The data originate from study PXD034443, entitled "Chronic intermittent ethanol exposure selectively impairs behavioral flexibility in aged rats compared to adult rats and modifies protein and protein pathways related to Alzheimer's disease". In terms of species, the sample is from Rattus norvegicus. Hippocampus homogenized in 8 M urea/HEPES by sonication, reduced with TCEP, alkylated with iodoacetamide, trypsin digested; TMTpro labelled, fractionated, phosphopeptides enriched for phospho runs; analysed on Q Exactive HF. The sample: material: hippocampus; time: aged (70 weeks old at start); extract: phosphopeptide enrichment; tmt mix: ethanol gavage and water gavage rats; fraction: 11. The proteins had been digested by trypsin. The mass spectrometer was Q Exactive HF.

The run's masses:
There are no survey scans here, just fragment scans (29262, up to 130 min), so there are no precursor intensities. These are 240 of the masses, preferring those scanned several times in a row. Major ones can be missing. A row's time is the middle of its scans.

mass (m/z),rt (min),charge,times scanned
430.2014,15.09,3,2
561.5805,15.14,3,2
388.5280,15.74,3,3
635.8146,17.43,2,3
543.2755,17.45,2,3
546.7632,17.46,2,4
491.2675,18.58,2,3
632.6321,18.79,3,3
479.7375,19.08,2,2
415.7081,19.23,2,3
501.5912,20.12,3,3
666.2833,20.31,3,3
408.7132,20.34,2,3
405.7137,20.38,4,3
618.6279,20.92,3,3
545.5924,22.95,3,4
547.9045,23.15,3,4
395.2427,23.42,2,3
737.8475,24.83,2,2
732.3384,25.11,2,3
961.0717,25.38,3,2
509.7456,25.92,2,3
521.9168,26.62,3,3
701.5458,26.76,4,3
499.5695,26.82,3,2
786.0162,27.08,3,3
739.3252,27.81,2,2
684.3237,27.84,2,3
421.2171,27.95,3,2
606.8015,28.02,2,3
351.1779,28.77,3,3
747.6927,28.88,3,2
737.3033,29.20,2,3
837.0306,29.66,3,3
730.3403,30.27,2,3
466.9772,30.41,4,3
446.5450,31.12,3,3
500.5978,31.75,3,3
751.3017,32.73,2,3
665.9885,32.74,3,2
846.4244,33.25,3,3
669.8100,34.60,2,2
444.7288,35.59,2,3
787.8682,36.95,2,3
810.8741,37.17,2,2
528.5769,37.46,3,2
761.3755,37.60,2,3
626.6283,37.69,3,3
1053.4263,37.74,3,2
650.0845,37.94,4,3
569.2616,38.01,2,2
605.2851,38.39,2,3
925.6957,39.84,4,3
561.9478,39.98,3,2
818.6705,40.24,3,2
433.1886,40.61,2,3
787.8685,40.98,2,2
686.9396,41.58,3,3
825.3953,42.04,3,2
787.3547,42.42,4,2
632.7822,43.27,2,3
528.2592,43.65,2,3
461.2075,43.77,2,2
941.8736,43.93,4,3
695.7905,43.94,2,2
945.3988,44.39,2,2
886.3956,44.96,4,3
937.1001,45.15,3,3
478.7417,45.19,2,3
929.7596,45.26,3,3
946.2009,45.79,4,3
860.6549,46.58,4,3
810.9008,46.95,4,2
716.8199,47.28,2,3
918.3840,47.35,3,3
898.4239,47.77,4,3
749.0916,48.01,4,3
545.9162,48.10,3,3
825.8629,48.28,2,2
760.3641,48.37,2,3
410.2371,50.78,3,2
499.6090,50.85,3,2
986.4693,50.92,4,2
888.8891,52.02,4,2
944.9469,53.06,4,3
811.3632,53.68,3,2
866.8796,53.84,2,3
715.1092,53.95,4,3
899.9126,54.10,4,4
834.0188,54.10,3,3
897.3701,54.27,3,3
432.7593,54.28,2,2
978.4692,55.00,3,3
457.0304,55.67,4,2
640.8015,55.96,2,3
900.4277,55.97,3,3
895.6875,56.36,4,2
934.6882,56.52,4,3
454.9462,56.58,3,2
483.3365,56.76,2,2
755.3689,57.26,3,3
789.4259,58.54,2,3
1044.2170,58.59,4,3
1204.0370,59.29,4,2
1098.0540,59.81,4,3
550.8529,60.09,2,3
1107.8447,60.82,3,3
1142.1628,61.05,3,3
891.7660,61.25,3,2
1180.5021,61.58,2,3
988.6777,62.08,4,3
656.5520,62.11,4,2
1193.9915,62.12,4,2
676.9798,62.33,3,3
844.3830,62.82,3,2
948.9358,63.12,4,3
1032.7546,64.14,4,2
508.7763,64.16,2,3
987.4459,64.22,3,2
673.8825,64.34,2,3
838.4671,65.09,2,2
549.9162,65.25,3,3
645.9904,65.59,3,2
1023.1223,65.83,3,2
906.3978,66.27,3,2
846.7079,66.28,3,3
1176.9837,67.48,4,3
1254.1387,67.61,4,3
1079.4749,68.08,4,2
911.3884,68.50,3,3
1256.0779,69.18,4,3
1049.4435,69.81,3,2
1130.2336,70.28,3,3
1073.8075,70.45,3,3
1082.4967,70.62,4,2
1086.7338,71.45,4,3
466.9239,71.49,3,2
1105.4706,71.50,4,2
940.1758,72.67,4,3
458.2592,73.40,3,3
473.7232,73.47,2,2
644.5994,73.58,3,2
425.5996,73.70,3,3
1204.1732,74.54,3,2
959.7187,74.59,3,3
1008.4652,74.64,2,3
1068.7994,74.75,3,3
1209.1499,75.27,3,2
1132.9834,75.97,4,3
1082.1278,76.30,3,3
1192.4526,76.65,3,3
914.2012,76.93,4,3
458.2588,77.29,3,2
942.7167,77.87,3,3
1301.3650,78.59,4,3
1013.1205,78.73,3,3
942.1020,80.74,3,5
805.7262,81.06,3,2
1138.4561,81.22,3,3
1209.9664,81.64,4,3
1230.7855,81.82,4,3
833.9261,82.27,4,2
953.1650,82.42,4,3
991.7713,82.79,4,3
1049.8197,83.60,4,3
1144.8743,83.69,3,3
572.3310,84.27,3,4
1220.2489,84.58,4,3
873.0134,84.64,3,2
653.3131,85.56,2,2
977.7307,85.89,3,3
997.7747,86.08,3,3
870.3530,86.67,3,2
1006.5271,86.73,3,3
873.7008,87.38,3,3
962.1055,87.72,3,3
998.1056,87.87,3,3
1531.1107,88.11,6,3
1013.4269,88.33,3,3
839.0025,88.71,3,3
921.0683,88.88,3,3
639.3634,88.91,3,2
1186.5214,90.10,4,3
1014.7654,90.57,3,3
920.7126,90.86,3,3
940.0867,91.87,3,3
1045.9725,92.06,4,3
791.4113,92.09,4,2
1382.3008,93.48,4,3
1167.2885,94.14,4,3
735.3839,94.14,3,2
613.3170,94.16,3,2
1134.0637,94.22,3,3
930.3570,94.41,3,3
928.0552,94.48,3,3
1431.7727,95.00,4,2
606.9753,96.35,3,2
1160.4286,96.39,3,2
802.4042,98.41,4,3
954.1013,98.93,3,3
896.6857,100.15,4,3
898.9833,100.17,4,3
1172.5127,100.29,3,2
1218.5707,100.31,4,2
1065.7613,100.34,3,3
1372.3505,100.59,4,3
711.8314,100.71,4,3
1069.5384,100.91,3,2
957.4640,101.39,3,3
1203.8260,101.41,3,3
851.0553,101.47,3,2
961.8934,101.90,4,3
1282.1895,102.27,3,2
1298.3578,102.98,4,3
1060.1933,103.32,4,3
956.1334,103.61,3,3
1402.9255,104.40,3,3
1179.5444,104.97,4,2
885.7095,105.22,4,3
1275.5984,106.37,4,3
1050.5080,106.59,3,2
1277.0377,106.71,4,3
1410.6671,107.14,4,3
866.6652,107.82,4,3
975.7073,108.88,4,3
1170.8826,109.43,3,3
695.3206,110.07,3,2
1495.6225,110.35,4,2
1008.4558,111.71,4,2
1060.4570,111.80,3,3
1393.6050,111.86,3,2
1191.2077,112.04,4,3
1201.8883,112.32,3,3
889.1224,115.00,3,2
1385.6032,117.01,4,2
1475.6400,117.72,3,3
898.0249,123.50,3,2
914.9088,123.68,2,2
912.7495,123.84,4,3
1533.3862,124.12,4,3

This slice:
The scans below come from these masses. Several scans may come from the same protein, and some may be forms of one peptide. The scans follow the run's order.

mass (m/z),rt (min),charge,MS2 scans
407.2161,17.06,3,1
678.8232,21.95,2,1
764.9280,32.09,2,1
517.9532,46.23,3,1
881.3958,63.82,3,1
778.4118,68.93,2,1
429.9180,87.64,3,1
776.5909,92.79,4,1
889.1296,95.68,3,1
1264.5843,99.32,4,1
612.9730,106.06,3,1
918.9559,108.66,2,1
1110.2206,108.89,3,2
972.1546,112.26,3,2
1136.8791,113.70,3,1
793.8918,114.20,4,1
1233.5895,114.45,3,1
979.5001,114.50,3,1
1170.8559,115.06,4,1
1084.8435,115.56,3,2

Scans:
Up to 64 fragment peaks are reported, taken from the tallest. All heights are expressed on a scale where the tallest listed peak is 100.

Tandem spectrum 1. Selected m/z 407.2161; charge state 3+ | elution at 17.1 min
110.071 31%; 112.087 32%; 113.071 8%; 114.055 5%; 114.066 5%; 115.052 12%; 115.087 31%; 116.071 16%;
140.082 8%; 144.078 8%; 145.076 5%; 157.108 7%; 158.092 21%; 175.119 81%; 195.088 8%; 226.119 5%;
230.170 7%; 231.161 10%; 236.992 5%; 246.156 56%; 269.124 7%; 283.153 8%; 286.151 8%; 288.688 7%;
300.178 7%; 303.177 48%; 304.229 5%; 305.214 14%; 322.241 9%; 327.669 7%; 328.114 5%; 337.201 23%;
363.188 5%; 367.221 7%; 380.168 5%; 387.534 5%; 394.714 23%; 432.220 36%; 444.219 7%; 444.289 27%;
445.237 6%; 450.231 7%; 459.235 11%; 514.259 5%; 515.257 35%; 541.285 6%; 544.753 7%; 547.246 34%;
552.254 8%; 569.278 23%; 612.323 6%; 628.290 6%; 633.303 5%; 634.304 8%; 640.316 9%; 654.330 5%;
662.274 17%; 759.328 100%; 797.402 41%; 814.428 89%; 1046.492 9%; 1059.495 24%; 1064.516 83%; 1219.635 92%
Ions assigned:
175.119 y1
303.177 y2
432.220 y3
547.246 y4
662.274 y5
759.328 y6
380.168 y6++
231.161 b1++
337.201 b3++
394.714 b4++
459.235 b5++
157.108 y1-H2O
158.092 y1-NH3
286.151 y2-NH3
450.231 b5-H2O++
514.259 b6-H2O++
1219.635 precursor
328.114 internal PDD
112.087 Imm-R-NH3
305.214 tag ion
First choice: (tmtpro)-RPDDEQR
Estimated probability: 99%
Protein: RAB11-binding protein RELCH (Relch, A0A8I5ZRA1)

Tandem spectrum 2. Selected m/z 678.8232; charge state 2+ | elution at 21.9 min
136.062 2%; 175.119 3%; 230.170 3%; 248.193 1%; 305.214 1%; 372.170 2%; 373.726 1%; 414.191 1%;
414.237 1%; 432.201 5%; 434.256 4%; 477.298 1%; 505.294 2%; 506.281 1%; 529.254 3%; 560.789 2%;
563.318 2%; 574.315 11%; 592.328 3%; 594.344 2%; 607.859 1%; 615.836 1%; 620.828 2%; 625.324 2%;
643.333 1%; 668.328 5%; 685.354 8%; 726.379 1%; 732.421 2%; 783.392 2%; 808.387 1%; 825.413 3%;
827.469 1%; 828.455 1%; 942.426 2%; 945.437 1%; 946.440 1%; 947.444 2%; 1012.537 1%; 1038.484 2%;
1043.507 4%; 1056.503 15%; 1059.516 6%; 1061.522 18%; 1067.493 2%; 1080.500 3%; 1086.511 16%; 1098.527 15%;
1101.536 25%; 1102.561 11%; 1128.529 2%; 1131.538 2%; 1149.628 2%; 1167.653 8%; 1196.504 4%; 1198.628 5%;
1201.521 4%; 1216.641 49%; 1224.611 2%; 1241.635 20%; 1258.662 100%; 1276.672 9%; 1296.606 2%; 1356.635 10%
Ions assigned:
175.119 y1
432.201 y3
685.354 y5
434.256 b1
505.294 b2
414.191 y3-H2O
668.328 y5-NH3
825.413 y7-H3PO4
574.315 b3-H3PO4
827.469 b5-H3PO4
414.237 b5-H3PO4++
477.298 a2
1356.635 precursor
305.214 tag ion
First choice: (tmtpro)-EAS(ph)PRPC(cam)R
Estimated probability: 90%
Protein: Protein CUSTOS (Custos, Q5I034)

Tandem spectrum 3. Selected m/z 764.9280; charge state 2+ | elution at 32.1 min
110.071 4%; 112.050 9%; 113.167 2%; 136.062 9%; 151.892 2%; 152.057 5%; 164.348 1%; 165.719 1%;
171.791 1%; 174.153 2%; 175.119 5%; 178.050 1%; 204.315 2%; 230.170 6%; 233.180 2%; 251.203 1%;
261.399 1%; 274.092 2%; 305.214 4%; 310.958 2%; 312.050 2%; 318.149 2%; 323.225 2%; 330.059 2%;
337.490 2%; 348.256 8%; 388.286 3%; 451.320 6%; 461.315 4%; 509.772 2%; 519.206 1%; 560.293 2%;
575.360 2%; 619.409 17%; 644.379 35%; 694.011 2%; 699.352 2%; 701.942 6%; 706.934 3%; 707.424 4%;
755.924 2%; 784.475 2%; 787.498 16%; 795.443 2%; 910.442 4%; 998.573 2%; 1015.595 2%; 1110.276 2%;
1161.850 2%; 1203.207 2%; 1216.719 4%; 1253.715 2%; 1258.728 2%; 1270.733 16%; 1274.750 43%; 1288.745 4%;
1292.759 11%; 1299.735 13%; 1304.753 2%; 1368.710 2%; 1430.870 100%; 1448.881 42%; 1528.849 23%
Ions assigned:
451.320 y1
619.409 y3
787.498 y5
461.315 b1
575.360 b2
910.442 b5
644.379 b3-H3PO4
755.924 precursor-H2O++
1528.849 precursor
305.214 tag ion
First choice: (tmtpro)-RNS(ph)PAPAK(tmtpro)
Estimated probability: 98%
Protein: p21-activated protein kinase-interacting protein 1 (Pak1ip1, F7FPY4)

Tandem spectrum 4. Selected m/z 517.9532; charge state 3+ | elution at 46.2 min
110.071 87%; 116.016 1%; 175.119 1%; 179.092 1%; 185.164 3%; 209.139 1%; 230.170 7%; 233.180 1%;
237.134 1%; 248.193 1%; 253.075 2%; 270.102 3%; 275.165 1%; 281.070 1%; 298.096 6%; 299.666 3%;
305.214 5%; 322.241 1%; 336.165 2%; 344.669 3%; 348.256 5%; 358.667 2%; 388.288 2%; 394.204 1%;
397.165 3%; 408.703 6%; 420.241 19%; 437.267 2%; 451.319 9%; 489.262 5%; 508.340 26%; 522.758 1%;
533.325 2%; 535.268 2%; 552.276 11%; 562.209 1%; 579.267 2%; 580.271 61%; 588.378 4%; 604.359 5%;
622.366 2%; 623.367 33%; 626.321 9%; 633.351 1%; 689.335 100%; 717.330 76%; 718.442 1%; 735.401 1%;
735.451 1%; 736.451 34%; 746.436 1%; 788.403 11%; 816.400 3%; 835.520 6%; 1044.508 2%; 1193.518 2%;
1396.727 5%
Ions assigned:
451.319 y1
508.340 y2
623.367 y3
736.451 y4
835.520 y5
420.241 b1
580.271 b2
717.330 b3
816.400 b4
408.703 b4++
1044.508 b6
522.758 b6++
718.442 y4-H2O
552.276 a2
689.335 a3
788.403 a4
209.139 internal HV-CO
237.134 internal HV
270.102 internal C(cam)H-CO
298.096 internal C(cam)H
397.165 internal C(cam)HV
110.071 Imm-H
305.214 tag ion
First choice: (tmtpro)-DC(cam)HVIDGK(tmtpro)
Estimated probability: 99%
Protein: Tubulin polymerization-promoting protein (Tppp, D3ZQL7)

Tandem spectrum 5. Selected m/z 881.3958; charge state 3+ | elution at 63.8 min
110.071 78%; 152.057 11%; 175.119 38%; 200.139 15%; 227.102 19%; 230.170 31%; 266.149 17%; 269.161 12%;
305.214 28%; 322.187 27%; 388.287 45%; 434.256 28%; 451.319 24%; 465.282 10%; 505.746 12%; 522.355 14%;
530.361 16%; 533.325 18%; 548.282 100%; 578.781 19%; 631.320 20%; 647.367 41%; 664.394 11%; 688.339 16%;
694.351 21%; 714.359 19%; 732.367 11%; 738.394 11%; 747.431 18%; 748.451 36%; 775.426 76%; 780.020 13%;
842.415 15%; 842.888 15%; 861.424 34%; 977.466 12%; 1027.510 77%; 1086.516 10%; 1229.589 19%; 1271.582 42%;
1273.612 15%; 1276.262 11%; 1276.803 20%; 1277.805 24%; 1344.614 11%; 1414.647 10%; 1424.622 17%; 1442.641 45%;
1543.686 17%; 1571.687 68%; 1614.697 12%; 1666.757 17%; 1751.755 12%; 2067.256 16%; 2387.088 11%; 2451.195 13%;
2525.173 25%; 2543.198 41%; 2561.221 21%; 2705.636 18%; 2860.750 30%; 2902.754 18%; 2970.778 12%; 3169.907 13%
Ions assigned:
175.119 y1
322.187 y2
548.282 y4
434.256 b1
533.325 b2
647.367 b3
775.426 b4
1027.510 b6
578.781 b7++
1271.582 b8
1442.641 b10
1571.687 b11
842.888 b12++
631.320 y5-H3PO4
732.367 y6-H3PO4
1273.612 y11-H3PO4
505.746 b6-NH3++
1424.622 b10-H2O
1666.757 b12-H2O
747.431 a4
1414.647 a10
1543.686 a11
227.102 internal PE
110.071 Imm-H
305.214 tag ion
First choice: (tmtpro)-EVNQHDEDGNELQTT(ph)PEFR
Estimated probability: 95%
Protein: Protein CUSTOS (Custos, Q5I034)

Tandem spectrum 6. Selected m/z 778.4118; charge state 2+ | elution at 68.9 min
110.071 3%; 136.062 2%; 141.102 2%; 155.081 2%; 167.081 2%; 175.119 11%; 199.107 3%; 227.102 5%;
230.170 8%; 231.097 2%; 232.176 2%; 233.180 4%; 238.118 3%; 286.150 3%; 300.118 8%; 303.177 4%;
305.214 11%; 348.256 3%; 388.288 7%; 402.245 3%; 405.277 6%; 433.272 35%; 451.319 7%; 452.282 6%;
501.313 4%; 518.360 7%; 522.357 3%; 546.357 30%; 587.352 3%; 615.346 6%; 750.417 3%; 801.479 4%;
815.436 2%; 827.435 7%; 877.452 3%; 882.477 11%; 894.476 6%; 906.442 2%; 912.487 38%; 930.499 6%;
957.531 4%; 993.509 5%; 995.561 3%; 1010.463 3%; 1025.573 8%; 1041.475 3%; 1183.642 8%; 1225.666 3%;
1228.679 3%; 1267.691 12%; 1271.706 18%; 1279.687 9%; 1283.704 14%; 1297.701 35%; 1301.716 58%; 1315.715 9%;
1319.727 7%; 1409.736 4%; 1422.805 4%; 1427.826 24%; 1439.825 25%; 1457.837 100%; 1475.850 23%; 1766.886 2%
Ions assigned:
175.119 y1
303.177 y2
402.245 y3
501.313 y4
1010.463 y9
433.272 b1
546.357 b2
801.479 b5
286.150 y2-NH3
815.436 y8-H3PO4
912.487 y9-H3PO4
1025.573 y10-H3PO4
957.531 b7-H3PO4
405.277 a1
518.360 a2
305.214 tag ion
First choice: (tmtpro)-QIPGTS(ph)SVVQR
Estimated probability: 55%
Other candidates: (tmtpro)-QIPGTSS(ph)VVQR 45%
The site of the modification is ambiguous.
Protein: Orexin receptor type 2 (Hcrtr2, P56719)

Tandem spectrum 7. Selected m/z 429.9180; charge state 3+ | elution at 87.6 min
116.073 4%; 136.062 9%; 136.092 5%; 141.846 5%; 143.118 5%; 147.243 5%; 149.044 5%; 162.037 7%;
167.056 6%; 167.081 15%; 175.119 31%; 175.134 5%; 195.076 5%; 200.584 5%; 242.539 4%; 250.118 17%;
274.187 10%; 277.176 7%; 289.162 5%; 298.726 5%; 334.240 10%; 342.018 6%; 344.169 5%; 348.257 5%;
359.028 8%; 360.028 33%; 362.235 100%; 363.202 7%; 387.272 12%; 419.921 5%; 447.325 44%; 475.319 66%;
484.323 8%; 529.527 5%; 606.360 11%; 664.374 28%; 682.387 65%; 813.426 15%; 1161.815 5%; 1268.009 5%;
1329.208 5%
Ions assigned:
175.119 y1
274.187 y2
387.272 y3
484.323 y4
277.176 y5++
682.387 y6
813.426 y7
362.235 b1
475.319 b2
606.360 b3
664.374 y6-H2O
334.240 a1
447.325 a2
167.081 internal S(-h2o)P
First choice: (tmtpro)-GIMES(-h2o)PIVR
Estimated probability: 85%
Protein: MAGUK p55 subfamily member 2 (Mpp2, D3ZAA9)

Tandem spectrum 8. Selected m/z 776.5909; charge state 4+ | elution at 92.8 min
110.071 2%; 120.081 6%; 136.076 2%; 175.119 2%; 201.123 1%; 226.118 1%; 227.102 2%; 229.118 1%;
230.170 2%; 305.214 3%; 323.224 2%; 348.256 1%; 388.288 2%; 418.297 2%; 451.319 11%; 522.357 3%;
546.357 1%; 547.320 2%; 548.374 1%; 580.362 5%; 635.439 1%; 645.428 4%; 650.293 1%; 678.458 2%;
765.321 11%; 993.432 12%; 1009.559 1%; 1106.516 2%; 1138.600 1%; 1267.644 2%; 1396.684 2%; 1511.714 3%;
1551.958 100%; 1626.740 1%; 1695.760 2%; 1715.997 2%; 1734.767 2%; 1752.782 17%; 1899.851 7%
Ions assigned:
175.119 y1
678.458 y3
1009.559 y6
1138.600 y7
1267.644 y8
1396.684 y9
1511.714 y10
1626.740 y11
650.293 b3
765.321 b4
993.432 b6
1106.516 b7
1695.760 y12-H3PO4
1752.782 y13-H3PO4
1899.851 y14-H3PO4
120.081 Imm-F
305.214 tag ion
First choice: (tmtpro)-DDDDIDLFGS(ph)DDEEESEDAK(tmtpro)R
Estimated probability: 99%
Protein: Elongation factor 1-beta (Eef1b2, A6IPG1)

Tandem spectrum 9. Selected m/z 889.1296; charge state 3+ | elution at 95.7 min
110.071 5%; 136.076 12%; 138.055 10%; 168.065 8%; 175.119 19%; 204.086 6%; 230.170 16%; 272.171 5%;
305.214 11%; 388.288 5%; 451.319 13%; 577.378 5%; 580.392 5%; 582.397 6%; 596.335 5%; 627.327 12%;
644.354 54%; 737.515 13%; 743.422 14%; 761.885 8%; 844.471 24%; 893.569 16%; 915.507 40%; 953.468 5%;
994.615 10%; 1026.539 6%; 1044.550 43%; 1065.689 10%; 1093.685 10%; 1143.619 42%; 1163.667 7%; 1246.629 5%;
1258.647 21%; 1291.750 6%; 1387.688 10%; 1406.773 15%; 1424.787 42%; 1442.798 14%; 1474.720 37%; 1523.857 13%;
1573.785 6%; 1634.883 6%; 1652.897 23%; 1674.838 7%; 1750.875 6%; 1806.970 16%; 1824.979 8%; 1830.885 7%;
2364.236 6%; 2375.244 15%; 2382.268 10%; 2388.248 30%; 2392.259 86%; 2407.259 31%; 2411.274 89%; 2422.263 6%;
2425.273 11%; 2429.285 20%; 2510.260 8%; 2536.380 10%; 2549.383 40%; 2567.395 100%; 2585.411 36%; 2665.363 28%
Ions assigned:
175.119 y1
644.354 y5
743.422 y6
844.471 y7
915.507 y8
1044.550 y9
1143.619 y10
1258.647 y11
1387.688 y12
1474.720 y13
1573.785 y14
1674.838 y15
737.515 b1
596.335 b5++
761.885 b8++
1750.875 b10
627.327 y5-NH3
1026.539 y9-H2O
1830.885 y17-H3PO4
893.569 b3-H3PO4
994.615 b4-H3PO4
1093.685 b5-H3PO4
1424.787 b8-H3PO4
1523.857 b9-H3PO4
1652.897 b10-H3PO4
1824.979 b12-H3PO4
953.468 b12-NH3++
2665.363 precursor
305.214 tag ion
First choice: (tmtpro)-K(tmtpro)SS(ph)TVSEDVEATVPMLQR
Estimated probability: 80%
Other candidates: (tmtpro)-K(tmtpro)S(ph)STVSEDVEATVPMLQR 15%
The site of the modification is ambiguous.
Protein: Volume-regulated anion channel subunit LRRC8A (Lrrc8a, Q4V8I7)

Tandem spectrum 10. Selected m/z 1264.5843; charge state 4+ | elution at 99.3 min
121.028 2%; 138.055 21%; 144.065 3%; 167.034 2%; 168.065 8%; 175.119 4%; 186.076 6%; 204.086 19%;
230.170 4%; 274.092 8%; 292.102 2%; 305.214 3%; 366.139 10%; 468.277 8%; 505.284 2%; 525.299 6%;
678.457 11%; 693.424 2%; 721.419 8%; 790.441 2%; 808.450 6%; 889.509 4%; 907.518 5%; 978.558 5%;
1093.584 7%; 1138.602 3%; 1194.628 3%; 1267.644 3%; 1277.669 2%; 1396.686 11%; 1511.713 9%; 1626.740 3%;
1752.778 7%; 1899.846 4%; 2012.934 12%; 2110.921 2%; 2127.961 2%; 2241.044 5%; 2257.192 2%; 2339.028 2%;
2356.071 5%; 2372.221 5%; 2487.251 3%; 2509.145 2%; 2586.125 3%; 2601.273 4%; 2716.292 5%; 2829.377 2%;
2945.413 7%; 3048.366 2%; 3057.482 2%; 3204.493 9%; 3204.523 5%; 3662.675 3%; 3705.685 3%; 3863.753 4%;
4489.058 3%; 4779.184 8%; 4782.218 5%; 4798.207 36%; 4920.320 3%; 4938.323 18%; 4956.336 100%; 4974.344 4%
Relative to scan 8, the neutral mass is about 1951.97 Da heavier. Recurring here: that scan's y1, y3, y7, y8, y9, y10 and y11. Shifted by that mass: that scan's b6 to 2945.413 (b24 here).
Ions assigned:
175.119 y1
678.457 y3
505.284 y6++
1138.602 y7
1267.644 y8
1396.686 y9
1511.713 y10
1626.740 y11
2110.921 y15
2339.028 y17
468.277 b1
525.299 b2
721.419 b4
808.450 b5
907.518 b6
978.558 b7
1093.584 b8
1194.628 b9
2257.192 b18
2372.221 b19
2487.251 b20
2945.413 b24
1752.778 y13-H3PO4
1899.846 y14-H3PO4
2012.934 y15-H3PO4
2127.961 y16-H3PO4
2241.044 y17-H3PO4
2356.071 y18-H3PO4
2586.125 y20-H3PO4
3204.493 y23-H3PO4
3662.675 y29-H3PO4
790.441 b5-H2O
889.509 b6-H2O
1277.669 b10-H2O
693.424 a4
305.214 tag ion
First choice: (tmtpro)-YGPVSVADTTGSGAADAK(tmtpro)DDDDIDLFGS(ph)DDEEESEDAK(tmtpro)R
Estimated probability: 99%
Protein: Elongation factor 1-beta (Eef1b2, A6IPG1)

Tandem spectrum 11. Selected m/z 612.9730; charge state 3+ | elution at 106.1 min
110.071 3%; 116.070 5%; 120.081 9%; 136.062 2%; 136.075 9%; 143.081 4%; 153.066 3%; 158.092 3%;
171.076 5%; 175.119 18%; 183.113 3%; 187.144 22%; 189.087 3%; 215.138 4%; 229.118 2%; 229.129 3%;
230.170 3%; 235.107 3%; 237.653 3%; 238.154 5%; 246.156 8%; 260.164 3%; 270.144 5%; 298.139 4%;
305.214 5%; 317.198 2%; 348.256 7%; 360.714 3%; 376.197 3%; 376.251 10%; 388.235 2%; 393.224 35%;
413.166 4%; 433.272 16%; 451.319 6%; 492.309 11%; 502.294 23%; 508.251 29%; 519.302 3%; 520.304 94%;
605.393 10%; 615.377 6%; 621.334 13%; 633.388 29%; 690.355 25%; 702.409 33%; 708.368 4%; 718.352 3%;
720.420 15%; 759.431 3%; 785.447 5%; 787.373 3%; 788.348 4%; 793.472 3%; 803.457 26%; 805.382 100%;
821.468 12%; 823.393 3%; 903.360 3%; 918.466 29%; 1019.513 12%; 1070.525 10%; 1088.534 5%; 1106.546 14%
Ions assigned:
175.119 y1
246.156 y2
393.224 y3
508.251 y4
621.334 y5
903.360 y7
376.251 b1
433.272 b2
520.304 b3
633.388 b4
720.420 b5
821.468 b6
158.092 y1-NH3
229.129 y2-NH3
376.197 y3-NH3
690.355 y6-H3PO4
805.382 y7-H3PO4
918.466 y8-H3PO4
1019.513 y9-H3PO4
1106.546 y10-H3PO4
502.294 b3-H2O
615.377 b4-H2O
702.409 b5-H2O
803.457 b6-H2O
348.256 a1
492.309 a3
605.393 a4
793.472 a6
171.076 internal ST-H2O
187.144 internal TL-CO
189.087 internal ST
215.138 internal TL
229.118 internal LD
120.081 Imm-F
305.214 tag ion
First choice: (tmtpro)-AGSISTLDS(ph)LDFAR
Estimated probability: 99%
Protein: RAB11-binding protein RELCH (Relch, A0A8I5ZRA1)

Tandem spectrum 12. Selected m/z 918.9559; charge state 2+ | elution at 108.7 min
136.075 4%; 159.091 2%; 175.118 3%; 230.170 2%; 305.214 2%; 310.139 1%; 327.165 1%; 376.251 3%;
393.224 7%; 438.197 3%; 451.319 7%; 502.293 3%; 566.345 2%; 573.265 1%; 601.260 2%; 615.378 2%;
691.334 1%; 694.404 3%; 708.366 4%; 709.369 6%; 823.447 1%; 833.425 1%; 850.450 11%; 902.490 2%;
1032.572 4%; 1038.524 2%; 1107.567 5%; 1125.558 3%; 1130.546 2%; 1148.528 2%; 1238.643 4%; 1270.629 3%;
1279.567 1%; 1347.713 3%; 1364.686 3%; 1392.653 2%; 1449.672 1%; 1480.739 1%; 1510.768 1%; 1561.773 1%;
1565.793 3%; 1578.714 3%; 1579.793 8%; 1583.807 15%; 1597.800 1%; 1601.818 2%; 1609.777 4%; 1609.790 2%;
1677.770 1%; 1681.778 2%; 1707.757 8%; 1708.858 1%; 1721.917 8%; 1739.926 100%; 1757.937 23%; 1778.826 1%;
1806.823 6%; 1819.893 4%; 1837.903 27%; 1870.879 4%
The same neutral mass as scan 11, in a different charge state, but 3 min later. A modification may sit on another residue here, which would move the fragments between the two sites. Recurring here: that scan's b1, y1 and y3.
Ions assigned:
175.118 y1
393.224 y3
708.366 y6
376.251 b1
691.334 y6-NH3
502.293 b3-H3PO4
615.378 b4-H3PO4
305.214 tag ion
First choice: (tmtpro)-AGS(ph)ISTLDSLDFAR
Estimated probability: 65%
Other candidates: (tmtpro)-AGSIS(ph)TLDSLDFAR 20%; (tmtpro)-AGSIST(ph)LDSLDFAR 5%
The site of the modification is ambiguous.
Protein: RAB11-binding protein RELCH (Relch, A0A8I5ZRA1)

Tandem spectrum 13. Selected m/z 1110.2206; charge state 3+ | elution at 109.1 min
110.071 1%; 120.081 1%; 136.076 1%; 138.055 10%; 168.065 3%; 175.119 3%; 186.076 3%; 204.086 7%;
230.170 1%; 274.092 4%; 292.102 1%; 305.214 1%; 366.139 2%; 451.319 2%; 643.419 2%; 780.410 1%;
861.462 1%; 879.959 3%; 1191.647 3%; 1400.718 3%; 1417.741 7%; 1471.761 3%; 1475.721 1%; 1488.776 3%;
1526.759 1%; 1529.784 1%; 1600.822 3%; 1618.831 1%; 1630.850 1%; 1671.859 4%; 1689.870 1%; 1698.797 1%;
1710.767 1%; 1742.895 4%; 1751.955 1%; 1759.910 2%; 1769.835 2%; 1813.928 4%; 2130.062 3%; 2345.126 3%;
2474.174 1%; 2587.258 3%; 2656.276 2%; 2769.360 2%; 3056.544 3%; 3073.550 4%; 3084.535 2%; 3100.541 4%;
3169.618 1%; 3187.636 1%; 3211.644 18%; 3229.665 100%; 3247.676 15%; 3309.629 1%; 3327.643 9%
Ions assigned:
175.119 y1
1191.647 y10
1417.741 y12
1488.776 y13
780.410 y14++
1630.850 y15
879.959 y17++
2130.062 y21
1698.797 b13
1769.835 b14
1400.718 y12-NH3
1471.761 y13-NH3
643.419 b3-H3PO4
1529.784 b12-H3PO4
1600.822 b13-H3PO4
1671.859 b14-H3PO4
1742.895 b15-H3PO4
1813.928 b16-H3PO4
3056.544 b27-H3PO4
120.081 Imm-F
305.214 tag ion
First choice: (tmtpro)-RLS(ph)LESEGANEGAAAAPELSALEEAFRR
Estimated probability: 60%
Other candidates: (tmtpro)-RLSLES(ph)EGANEGAAAAPELSALEEAFRR 30%
The site of the modification is ambiguous.
Protein: Tubulin polymerization-promoting protein (Tppp, D3ZQL7)

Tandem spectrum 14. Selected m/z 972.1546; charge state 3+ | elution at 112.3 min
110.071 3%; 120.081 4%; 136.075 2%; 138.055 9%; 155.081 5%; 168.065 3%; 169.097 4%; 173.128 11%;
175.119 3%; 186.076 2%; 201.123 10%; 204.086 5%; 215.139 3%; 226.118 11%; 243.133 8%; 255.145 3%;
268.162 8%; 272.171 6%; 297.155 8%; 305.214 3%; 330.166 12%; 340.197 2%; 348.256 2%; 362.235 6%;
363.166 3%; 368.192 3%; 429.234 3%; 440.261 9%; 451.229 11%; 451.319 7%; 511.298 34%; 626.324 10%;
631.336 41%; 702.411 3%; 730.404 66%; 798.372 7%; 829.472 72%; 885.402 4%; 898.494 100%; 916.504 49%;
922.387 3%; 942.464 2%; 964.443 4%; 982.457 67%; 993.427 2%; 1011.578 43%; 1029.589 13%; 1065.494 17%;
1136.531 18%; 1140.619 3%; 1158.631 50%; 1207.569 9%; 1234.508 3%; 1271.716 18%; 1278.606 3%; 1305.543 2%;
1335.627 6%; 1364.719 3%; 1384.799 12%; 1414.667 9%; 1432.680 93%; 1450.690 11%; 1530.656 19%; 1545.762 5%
Ions assigned:
175.119 y1
272.171 y2
440.261 y4
511.298 y5
626.324 y6
798.372 y8
885.402 y9
982.457 y10
1234.508 y12
1305.543 y13
1530.656 y16
362.235 b1
631.336 b4
730.404 b5
829.472 b6
916.504 b7
1029.589 b8
1158.631 b9
1271.716 b10
1384.799 b11
255.145 y2-NH3
964.443 y10-H2O
1065.494 y11-H3PO4
1136.531 y12-H3PO4
1207.569 y13-H3PO4
1278.606 y14-H3PO4
1335.627 y15-H3PO4
1432.680 y16-H3PO4
1545.762 y17-H3PO4
898.494 b7-H2O
1011.578 b8-H2O
1140.619 b9-H2O
702.411 a5
155.081 internal PG
169.097 internal AP
173.128 internal SI-CO
201.123 internal SI
215.139 internal IE-CO
226.118 internal PGA
243.133 internal IE
297.155 internal PGAA
330.166 internal SIE
368.192 internal PGAAA
429.234 internal VSIE
305.214 tag ion
First choice: (tmtpro)-GPGDVVSIEILPGAAAT(ph)PSGDDAPAPR
Estimated probability: 99%
Protein: Formin-like 1 (Fmnl1, A0A8I5ZYX6)

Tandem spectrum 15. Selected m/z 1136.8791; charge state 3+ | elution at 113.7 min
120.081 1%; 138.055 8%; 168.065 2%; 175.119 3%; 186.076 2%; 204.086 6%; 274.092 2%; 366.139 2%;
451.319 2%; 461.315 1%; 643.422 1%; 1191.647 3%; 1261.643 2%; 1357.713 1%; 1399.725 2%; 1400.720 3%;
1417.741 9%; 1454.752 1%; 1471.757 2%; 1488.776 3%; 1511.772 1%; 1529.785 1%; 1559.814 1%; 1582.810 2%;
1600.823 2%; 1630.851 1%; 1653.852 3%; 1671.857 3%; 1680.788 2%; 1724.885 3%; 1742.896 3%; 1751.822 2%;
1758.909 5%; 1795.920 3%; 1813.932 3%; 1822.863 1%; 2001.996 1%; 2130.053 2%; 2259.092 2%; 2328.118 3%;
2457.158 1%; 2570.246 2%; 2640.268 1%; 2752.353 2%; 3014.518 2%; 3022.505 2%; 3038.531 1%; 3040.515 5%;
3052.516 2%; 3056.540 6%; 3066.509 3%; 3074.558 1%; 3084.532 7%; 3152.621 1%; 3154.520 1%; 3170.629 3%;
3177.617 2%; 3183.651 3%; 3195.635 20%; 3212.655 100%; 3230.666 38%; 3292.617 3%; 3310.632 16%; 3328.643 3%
Ions assigned:
175.119 y1
1191.647 y10
1417.741 y12
1488.776 y13
1559.814 y14
1630.851 y15
1758.909 y17
2001.996 y19
2130.053 y21
2259.092 y22
461.315 b1
1399.725 y12-H2O
1400.720 y12-NH3
1471.757 y13-NH3
2328.118 y23-H3PO4
2457.158 y24-H3PO4
2570.246 y25-H3PO4
643.422 b3-H3PO4
1680.788 b13-H3PO4
1751.822 b14-H3PO4
1822.863 b15-H3PO4
120.081 Imm-F
First choice: (tmtpro)-RLS(ph)LES(ph)EGANEGAAAAPELSALEEAFRR
Estimated probability: 99%
Protein: Tubulin polymerization-promoting protein (Tppp, D3ZQL7)

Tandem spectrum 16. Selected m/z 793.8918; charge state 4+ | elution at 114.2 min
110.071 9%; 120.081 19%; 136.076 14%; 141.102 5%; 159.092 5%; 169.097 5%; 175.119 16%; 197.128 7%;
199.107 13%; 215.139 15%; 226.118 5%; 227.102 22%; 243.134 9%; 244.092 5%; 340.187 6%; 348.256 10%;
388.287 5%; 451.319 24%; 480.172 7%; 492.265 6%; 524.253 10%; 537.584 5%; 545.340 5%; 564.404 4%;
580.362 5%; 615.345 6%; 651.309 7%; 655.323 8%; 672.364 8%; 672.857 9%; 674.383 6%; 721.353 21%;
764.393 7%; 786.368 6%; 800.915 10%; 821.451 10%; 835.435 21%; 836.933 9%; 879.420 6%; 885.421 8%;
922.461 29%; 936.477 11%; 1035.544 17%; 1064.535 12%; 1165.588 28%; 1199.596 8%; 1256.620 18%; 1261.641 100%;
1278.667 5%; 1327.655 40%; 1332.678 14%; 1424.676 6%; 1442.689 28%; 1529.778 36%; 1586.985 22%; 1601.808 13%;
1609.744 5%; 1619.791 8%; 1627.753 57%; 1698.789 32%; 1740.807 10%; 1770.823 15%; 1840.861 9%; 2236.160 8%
Ions assigned:
175.119 y1
651.309 y5
764.393 y6
835.435 y7
922.461 y8
1035.544 y9
1261.641 y11
1332.678 y12
492.265 b5++
1199.596 b7
1256.620 b8
1327.655 b9
721.353 b10++
1627.753 b12
1698.789 b13
885.421 b14++
1840.861 b15
615.345 b9-H3PO4++
655.323 b9-H2O++
1424.676 b10-NH3
672.364 b10-H3PO4++
1529.778 b12-H3PO4
1609.744 b12-H2O
800.915 b13-H3PO4++
141.102 internal AP-CO
169.097 internal AP
199.107 internal PE-CO
215.139 internal LE-CO
227.102 internal PE
243.134 internal LE
244.092 internal NE
340.187 internal PEL
120.081 Imm-F
First choice: (tmtpro)-RLS(ph)LESEGANEGAAAAPELSALEEAFR
Estimated probability: 85%
Other candidates: (tmtpro)-RLSLES(ph)EGANEGAAAAPELSALEEAFR 15%
The site of the modification is ambiguous.
Protein: Tubulin polymerization-promoting protein (Tppp, D3ZQL7)

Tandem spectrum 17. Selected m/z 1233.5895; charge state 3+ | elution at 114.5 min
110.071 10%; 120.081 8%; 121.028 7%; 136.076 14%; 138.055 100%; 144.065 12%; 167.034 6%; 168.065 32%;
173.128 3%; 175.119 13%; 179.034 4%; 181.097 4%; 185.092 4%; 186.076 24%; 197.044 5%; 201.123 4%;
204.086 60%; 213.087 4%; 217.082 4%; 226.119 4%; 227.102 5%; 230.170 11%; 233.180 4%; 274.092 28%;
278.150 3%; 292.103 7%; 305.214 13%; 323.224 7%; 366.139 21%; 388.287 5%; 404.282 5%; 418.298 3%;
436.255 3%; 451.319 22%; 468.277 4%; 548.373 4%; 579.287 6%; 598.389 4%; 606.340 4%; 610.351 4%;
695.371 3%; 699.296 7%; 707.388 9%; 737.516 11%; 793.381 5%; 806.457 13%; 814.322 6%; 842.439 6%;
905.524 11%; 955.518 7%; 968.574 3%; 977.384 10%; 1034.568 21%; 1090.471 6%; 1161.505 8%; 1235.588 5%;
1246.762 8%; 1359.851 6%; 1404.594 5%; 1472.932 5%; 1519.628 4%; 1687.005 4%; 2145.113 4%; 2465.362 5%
Ions assigned:
175.119 y1
181.097 y3++
579.287 y5
793.381 y7
1235.588 y11
737.516 b1
1246.762 b6
1359.851 b7
1472.932 b8
1687.005 b10-H3PO4
120.081 Imm-F
305.214 tag ion
First choice: (tmtpro)-K(tmtpro)PVTPDLLMT(ph)PS(ph)DQGDVDLDVDFAADR
Estimated probability: 90%
Protein: Sodium-dependent proline transporter (Slc6a7, P28573)

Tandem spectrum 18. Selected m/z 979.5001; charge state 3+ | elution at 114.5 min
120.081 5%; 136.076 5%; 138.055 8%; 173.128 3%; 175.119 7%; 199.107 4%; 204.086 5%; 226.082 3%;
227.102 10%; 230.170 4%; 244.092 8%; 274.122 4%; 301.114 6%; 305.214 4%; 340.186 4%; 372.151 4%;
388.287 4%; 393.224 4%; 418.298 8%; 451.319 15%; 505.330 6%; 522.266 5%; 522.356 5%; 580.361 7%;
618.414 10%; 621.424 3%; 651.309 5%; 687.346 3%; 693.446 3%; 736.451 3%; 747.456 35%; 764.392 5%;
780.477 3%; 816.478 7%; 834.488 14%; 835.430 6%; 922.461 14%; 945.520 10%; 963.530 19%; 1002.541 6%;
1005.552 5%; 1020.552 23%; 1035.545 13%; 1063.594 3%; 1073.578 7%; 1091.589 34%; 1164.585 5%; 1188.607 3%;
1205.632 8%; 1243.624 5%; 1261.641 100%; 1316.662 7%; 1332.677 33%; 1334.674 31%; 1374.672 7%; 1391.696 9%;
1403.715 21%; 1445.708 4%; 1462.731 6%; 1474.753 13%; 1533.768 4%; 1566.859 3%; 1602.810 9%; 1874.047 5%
Compared with scan 16, this peptide measures about 236.06 Da lighter. Shared peaks include scan 16's y1, y5, y6, y7, y8, y9, y11 and y12. Shifted by that mass: scan 16's b7 to 963.530 (b6 here), b8 to 1020.552 (b7 here), b9 to 1091.589 (b8 here), b12 to 1391.696 (b11 here), b13 to 1462.731 (b12 here).
Ions assigned:
175.119 y1
393.224 y3
522.266 y4
651.309 y5
764.392 y6
835.430 y7
922.461 y8
1035.545 y9
1164.585 y10
1261.641 y11
1332.677 y12
1403.715 y13
1474.753 y14
1602.810 y16
418.298 b1
505.330 b2
618.414 b3
747.456 b4
834.488 b5
963.530 b6
1020.552 b7
1091.589 b8
1205.632 b9
1334.674 b10
1391.696 b11
1462.731 b12
1533.768 b13
1243.624 y11-H2O
816.478 b5-H2O
945.520 b6-H2O
1002.541 b7-H2O
1073.578 b8-H2O
1188.607 b9-NH3
1316.662 b10-H2O
1374.672 b11-NH3
1445.708 b12-NH3
1063.594 a8
199.107 internal PE-CO
226.082 internal NE-H2O
227.102 internal PE
244.092 internal NE
301.114 internal NEG
340.186 internal PEL
372.151 internal EGAN
120.081 Imm-F
305.214 tag ion
First choice: (tmtpro)-LSLESEGANEGAAAAPELSALEEAFR
Estimated probability: 99%
Protein: Tubulin polymerization-promoting protein (Tppp, D3ZQL7)

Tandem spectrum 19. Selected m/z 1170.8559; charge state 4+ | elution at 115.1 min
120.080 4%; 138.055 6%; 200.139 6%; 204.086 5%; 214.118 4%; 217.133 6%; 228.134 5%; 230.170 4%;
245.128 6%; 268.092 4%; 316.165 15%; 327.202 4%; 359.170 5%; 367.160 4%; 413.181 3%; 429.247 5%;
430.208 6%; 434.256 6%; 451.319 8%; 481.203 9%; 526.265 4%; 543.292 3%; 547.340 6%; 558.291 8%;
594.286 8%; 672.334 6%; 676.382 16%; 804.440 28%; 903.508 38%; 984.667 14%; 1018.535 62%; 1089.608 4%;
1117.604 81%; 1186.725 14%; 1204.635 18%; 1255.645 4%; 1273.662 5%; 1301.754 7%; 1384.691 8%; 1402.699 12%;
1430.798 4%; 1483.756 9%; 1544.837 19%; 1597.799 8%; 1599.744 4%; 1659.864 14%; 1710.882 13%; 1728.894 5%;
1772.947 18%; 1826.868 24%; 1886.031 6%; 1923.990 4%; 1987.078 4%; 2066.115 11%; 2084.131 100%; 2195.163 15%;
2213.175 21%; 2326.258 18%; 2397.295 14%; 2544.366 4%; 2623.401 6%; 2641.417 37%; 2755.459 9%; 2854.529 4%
Ions assigned:
451.319 y1
984.667 y3
1186.725 y5
1301.754 y6
1430.798 y7
1544.837 y8
1659.864 y9
1772.947 y10
1886.031 y11
1987.078 y12
2084.131 y13
2213.175 y14
2326.258 y15
2397.295 y16
2544.366 y17
2641.417 y18
2755.459 y19
2854.529 y20
434.256 b1
547.340 b2
676.382 b3
804.440 b4
903.508 b5
1018.535 b6
1117.604 b7
1204.635 b8
1599.744 b11
1826.868 b13
2066.115 y13-H2O
2195.163 y14-H2O
2623.401 y18-H2O
1273.662 b9-H3PO4
1402.699 b10-H3PO4
1728.894 b13-H3PO4
1089.608 a7
200.139 internal QV-CO
214.118 internal VN
217.133 internal PF-CO
228.134 internal QV
245.128 internal PF
316.165 internal PFA
327.202 internal VNI
359.170 internal NPF
429.247 internal PFAL
430.208 internal NPFA
558.291 internal PFALE
120.080 Imm-F
First choice: (tmtpro)-ELEQVDVSS(ph)EVNIVNPFALEPTILDNEDSDTK(tmtpro)K(tmtpro)
Estimated probability: 95%
Protein: Excitatory amino acid transporter 3 (Slc1a1, P51907)

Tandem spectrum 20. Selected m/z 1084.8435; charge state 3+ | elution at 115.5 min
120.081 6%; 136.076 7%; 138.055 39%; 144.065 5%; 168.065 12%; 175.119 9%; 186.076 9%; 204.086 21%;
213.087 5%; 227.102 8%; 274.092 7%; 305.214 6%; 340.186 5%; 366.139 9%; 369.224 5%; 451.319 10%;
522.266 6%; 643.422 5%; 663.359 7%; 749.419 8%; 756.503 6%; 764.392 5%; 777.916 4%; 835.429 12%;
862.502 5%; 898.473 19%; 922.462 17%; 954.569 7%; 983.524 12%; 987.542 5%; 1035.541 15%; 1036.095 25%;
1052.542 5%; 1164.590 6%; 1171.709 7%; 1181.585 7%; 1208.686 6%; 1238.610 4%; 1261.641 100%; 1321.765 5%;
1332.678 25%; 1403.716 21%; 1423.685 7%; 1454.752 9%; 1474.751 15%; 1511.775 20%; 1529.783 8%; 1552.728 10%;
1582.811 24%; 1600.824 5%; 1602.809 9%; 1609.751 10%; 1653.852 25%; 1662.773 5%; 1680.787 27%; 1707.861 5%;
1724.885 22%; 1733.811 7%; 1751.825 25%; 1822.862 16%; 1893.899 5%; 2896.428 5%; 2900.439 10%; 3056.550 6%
Compared with scan 16, the neutral mass is about 79.97 Da heavier. The peaks in common include that scan's y1, y6, y7, y8, y9, y11 and y12.
Ions assigned:
175.119 y1
522.266 y4
764.392 y6
835.429 y7
922.462 y8
1035.541 y9
1164.590 y10
1261.641 y11
1332.678 y12
1403.716 y13
1474.751 y14
1602.809 y16
983.524 b5
643.422 b3-H3PO4
756.503 b4-H3PO4
1052.542 b6-H3PO4
1181.585 b7-H3PO4
1238.610 b8-H3PO4
1423.685 b10-H3PO4
1552.728 b11-H3PO4
1609.751 b12-H3PO4
1680.787 b13-H3PO4
1751.825 b14-H3PO4
1822.862 b15-H3PO4
1893.899 b16-H3PO4
227.102 internal PE
340.186 internal PEL
120.081 Imm-F
305.214 tag ion
First choice: (tmtpro)-RLS(ph)LES(ph)EGANEGAAAAPELSALEEAFR
Estimated probability: 99%
Protein: Tubulin polymerization-promoting protein (Tppp, D3ZQL7)

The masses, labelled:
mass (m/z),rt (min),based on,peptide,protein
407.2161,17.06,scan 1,(tmtpro)-RPDDEQR,Relch
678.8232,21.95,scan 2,(tmtpro)-EAS(ph)PRPC(cam)R,Custos
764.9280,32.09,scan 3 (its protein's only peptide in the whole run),(tmtpro)-RNS(ph)PAPAK(tmtpro),Pak1ip1 (rests on one peptide)
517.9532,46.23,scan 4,(tmtpro)-DC(cam)HVIDGK(tmtpro),Tppp
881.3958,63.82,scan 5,(tmtpro)-EVNQHDEDGNELQTT(ph)PEFR,Custos
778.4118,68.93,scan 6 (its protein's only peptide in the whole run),(tmtpro)-QIPGTS(ph)SVVQR (site uncertain),Hcrtr2 (rests on one peptide)
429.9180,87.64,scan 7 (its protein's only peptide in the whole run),(tmtpro)-GIMES(-h2o)PIVR,Mpp2 (rests on one peptide)
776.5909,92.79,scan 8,(tmtpro)-DDDDIDLFGS(ph)DDEEESEDAK(tmtpro)R,Eef1b2
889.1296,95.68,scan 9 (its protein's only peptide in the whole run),(tmtpro)-K(tmtpro)SS(ph)TVSEDVEATVPMLQR (site uncertain),Lrrc8a (rests on one peptide)
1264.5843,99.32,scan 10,(tmtpro)-YGPVSVADTTGSGAADAK(tmtpro)DDDDIDLFGS(ph)DDEEESEDAK(tmtpro)R,Eef1b2
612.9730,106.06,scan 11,(tmtpro)-AGSISTLDS(ph)LDFAR,Relch
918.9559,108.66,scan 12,(tmtpro)-AGS(ph)ISTLDSLDFAR (site uncertain),Relch
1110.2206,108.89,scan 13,(tmtpro)-RLS(ph)LESEGANEGAAAAPELSALEEAFRR (site uncertain),Tppp
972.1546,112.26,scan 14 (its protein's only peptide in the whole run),(tmtpro)-GPGDVVSIEILPGAAAT(ph)PSGDDAPAPR,Fmnl1 (rests on one peptide)
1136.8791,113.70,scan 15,(tmtpro)-RLS(ph)LES(ph)EGANEGAAAAPELSALEEAFRR,Tppp
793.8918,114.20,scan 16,(tmtpro)-RLS(ph)LESEGANEGAAAAPELSALEEAFR (site uncertain),Tppp
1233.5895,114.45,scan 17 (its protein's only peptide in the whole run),(tmtpro)-K(tmtpro)PVTPDLLMT(ph)PS(ph)DQGDVDLDVDFAADR,Slc6a7 (rests on one peptide)
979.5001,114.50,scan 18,(tmtpro)-LSLESEGANEGAAAAPELSALEEAFR,Tppp
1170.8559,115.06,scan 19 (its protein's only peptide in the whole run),(tmtpro)-ELEQVDVSS(ph)EVNIVNPFALEPTILDNEDSDTK(tmtpro)K(tmtpro),Slc1a1 (rests on one peptide)
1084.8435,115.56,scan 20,(tmtpro)-RLS(ph)LES(ph)EGANEGAAAAPELSALEEAFR,Tppp

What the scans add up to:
- Scans 1, 11 and 12: 2 peptides of RAB11-binding protein RELCH (Relch, A0A8I5ZRA1). These scans cover residues 178-191 and 582-588 of its 1226 residues.
- Scans 2 and 5: 2 peptides of Protein CUSTOS (Custos, Q5I034). These scans cover residues 66-84 and 156-163 of its 277 residues.
- Scans 4, 13, 15, 16, 18 and 20: 4 peptides of Tubulin polymerization-promoting protein (Tppp, D3ZQL7). These scans cover residues 29-56 and 81-88 of its 218 residues.
- Scans 8 and 10: 2 peptides of Elongation factor 1-beta (Eef1b2, A6IPG1). These scans cover residues 79-117 of its 225 residues.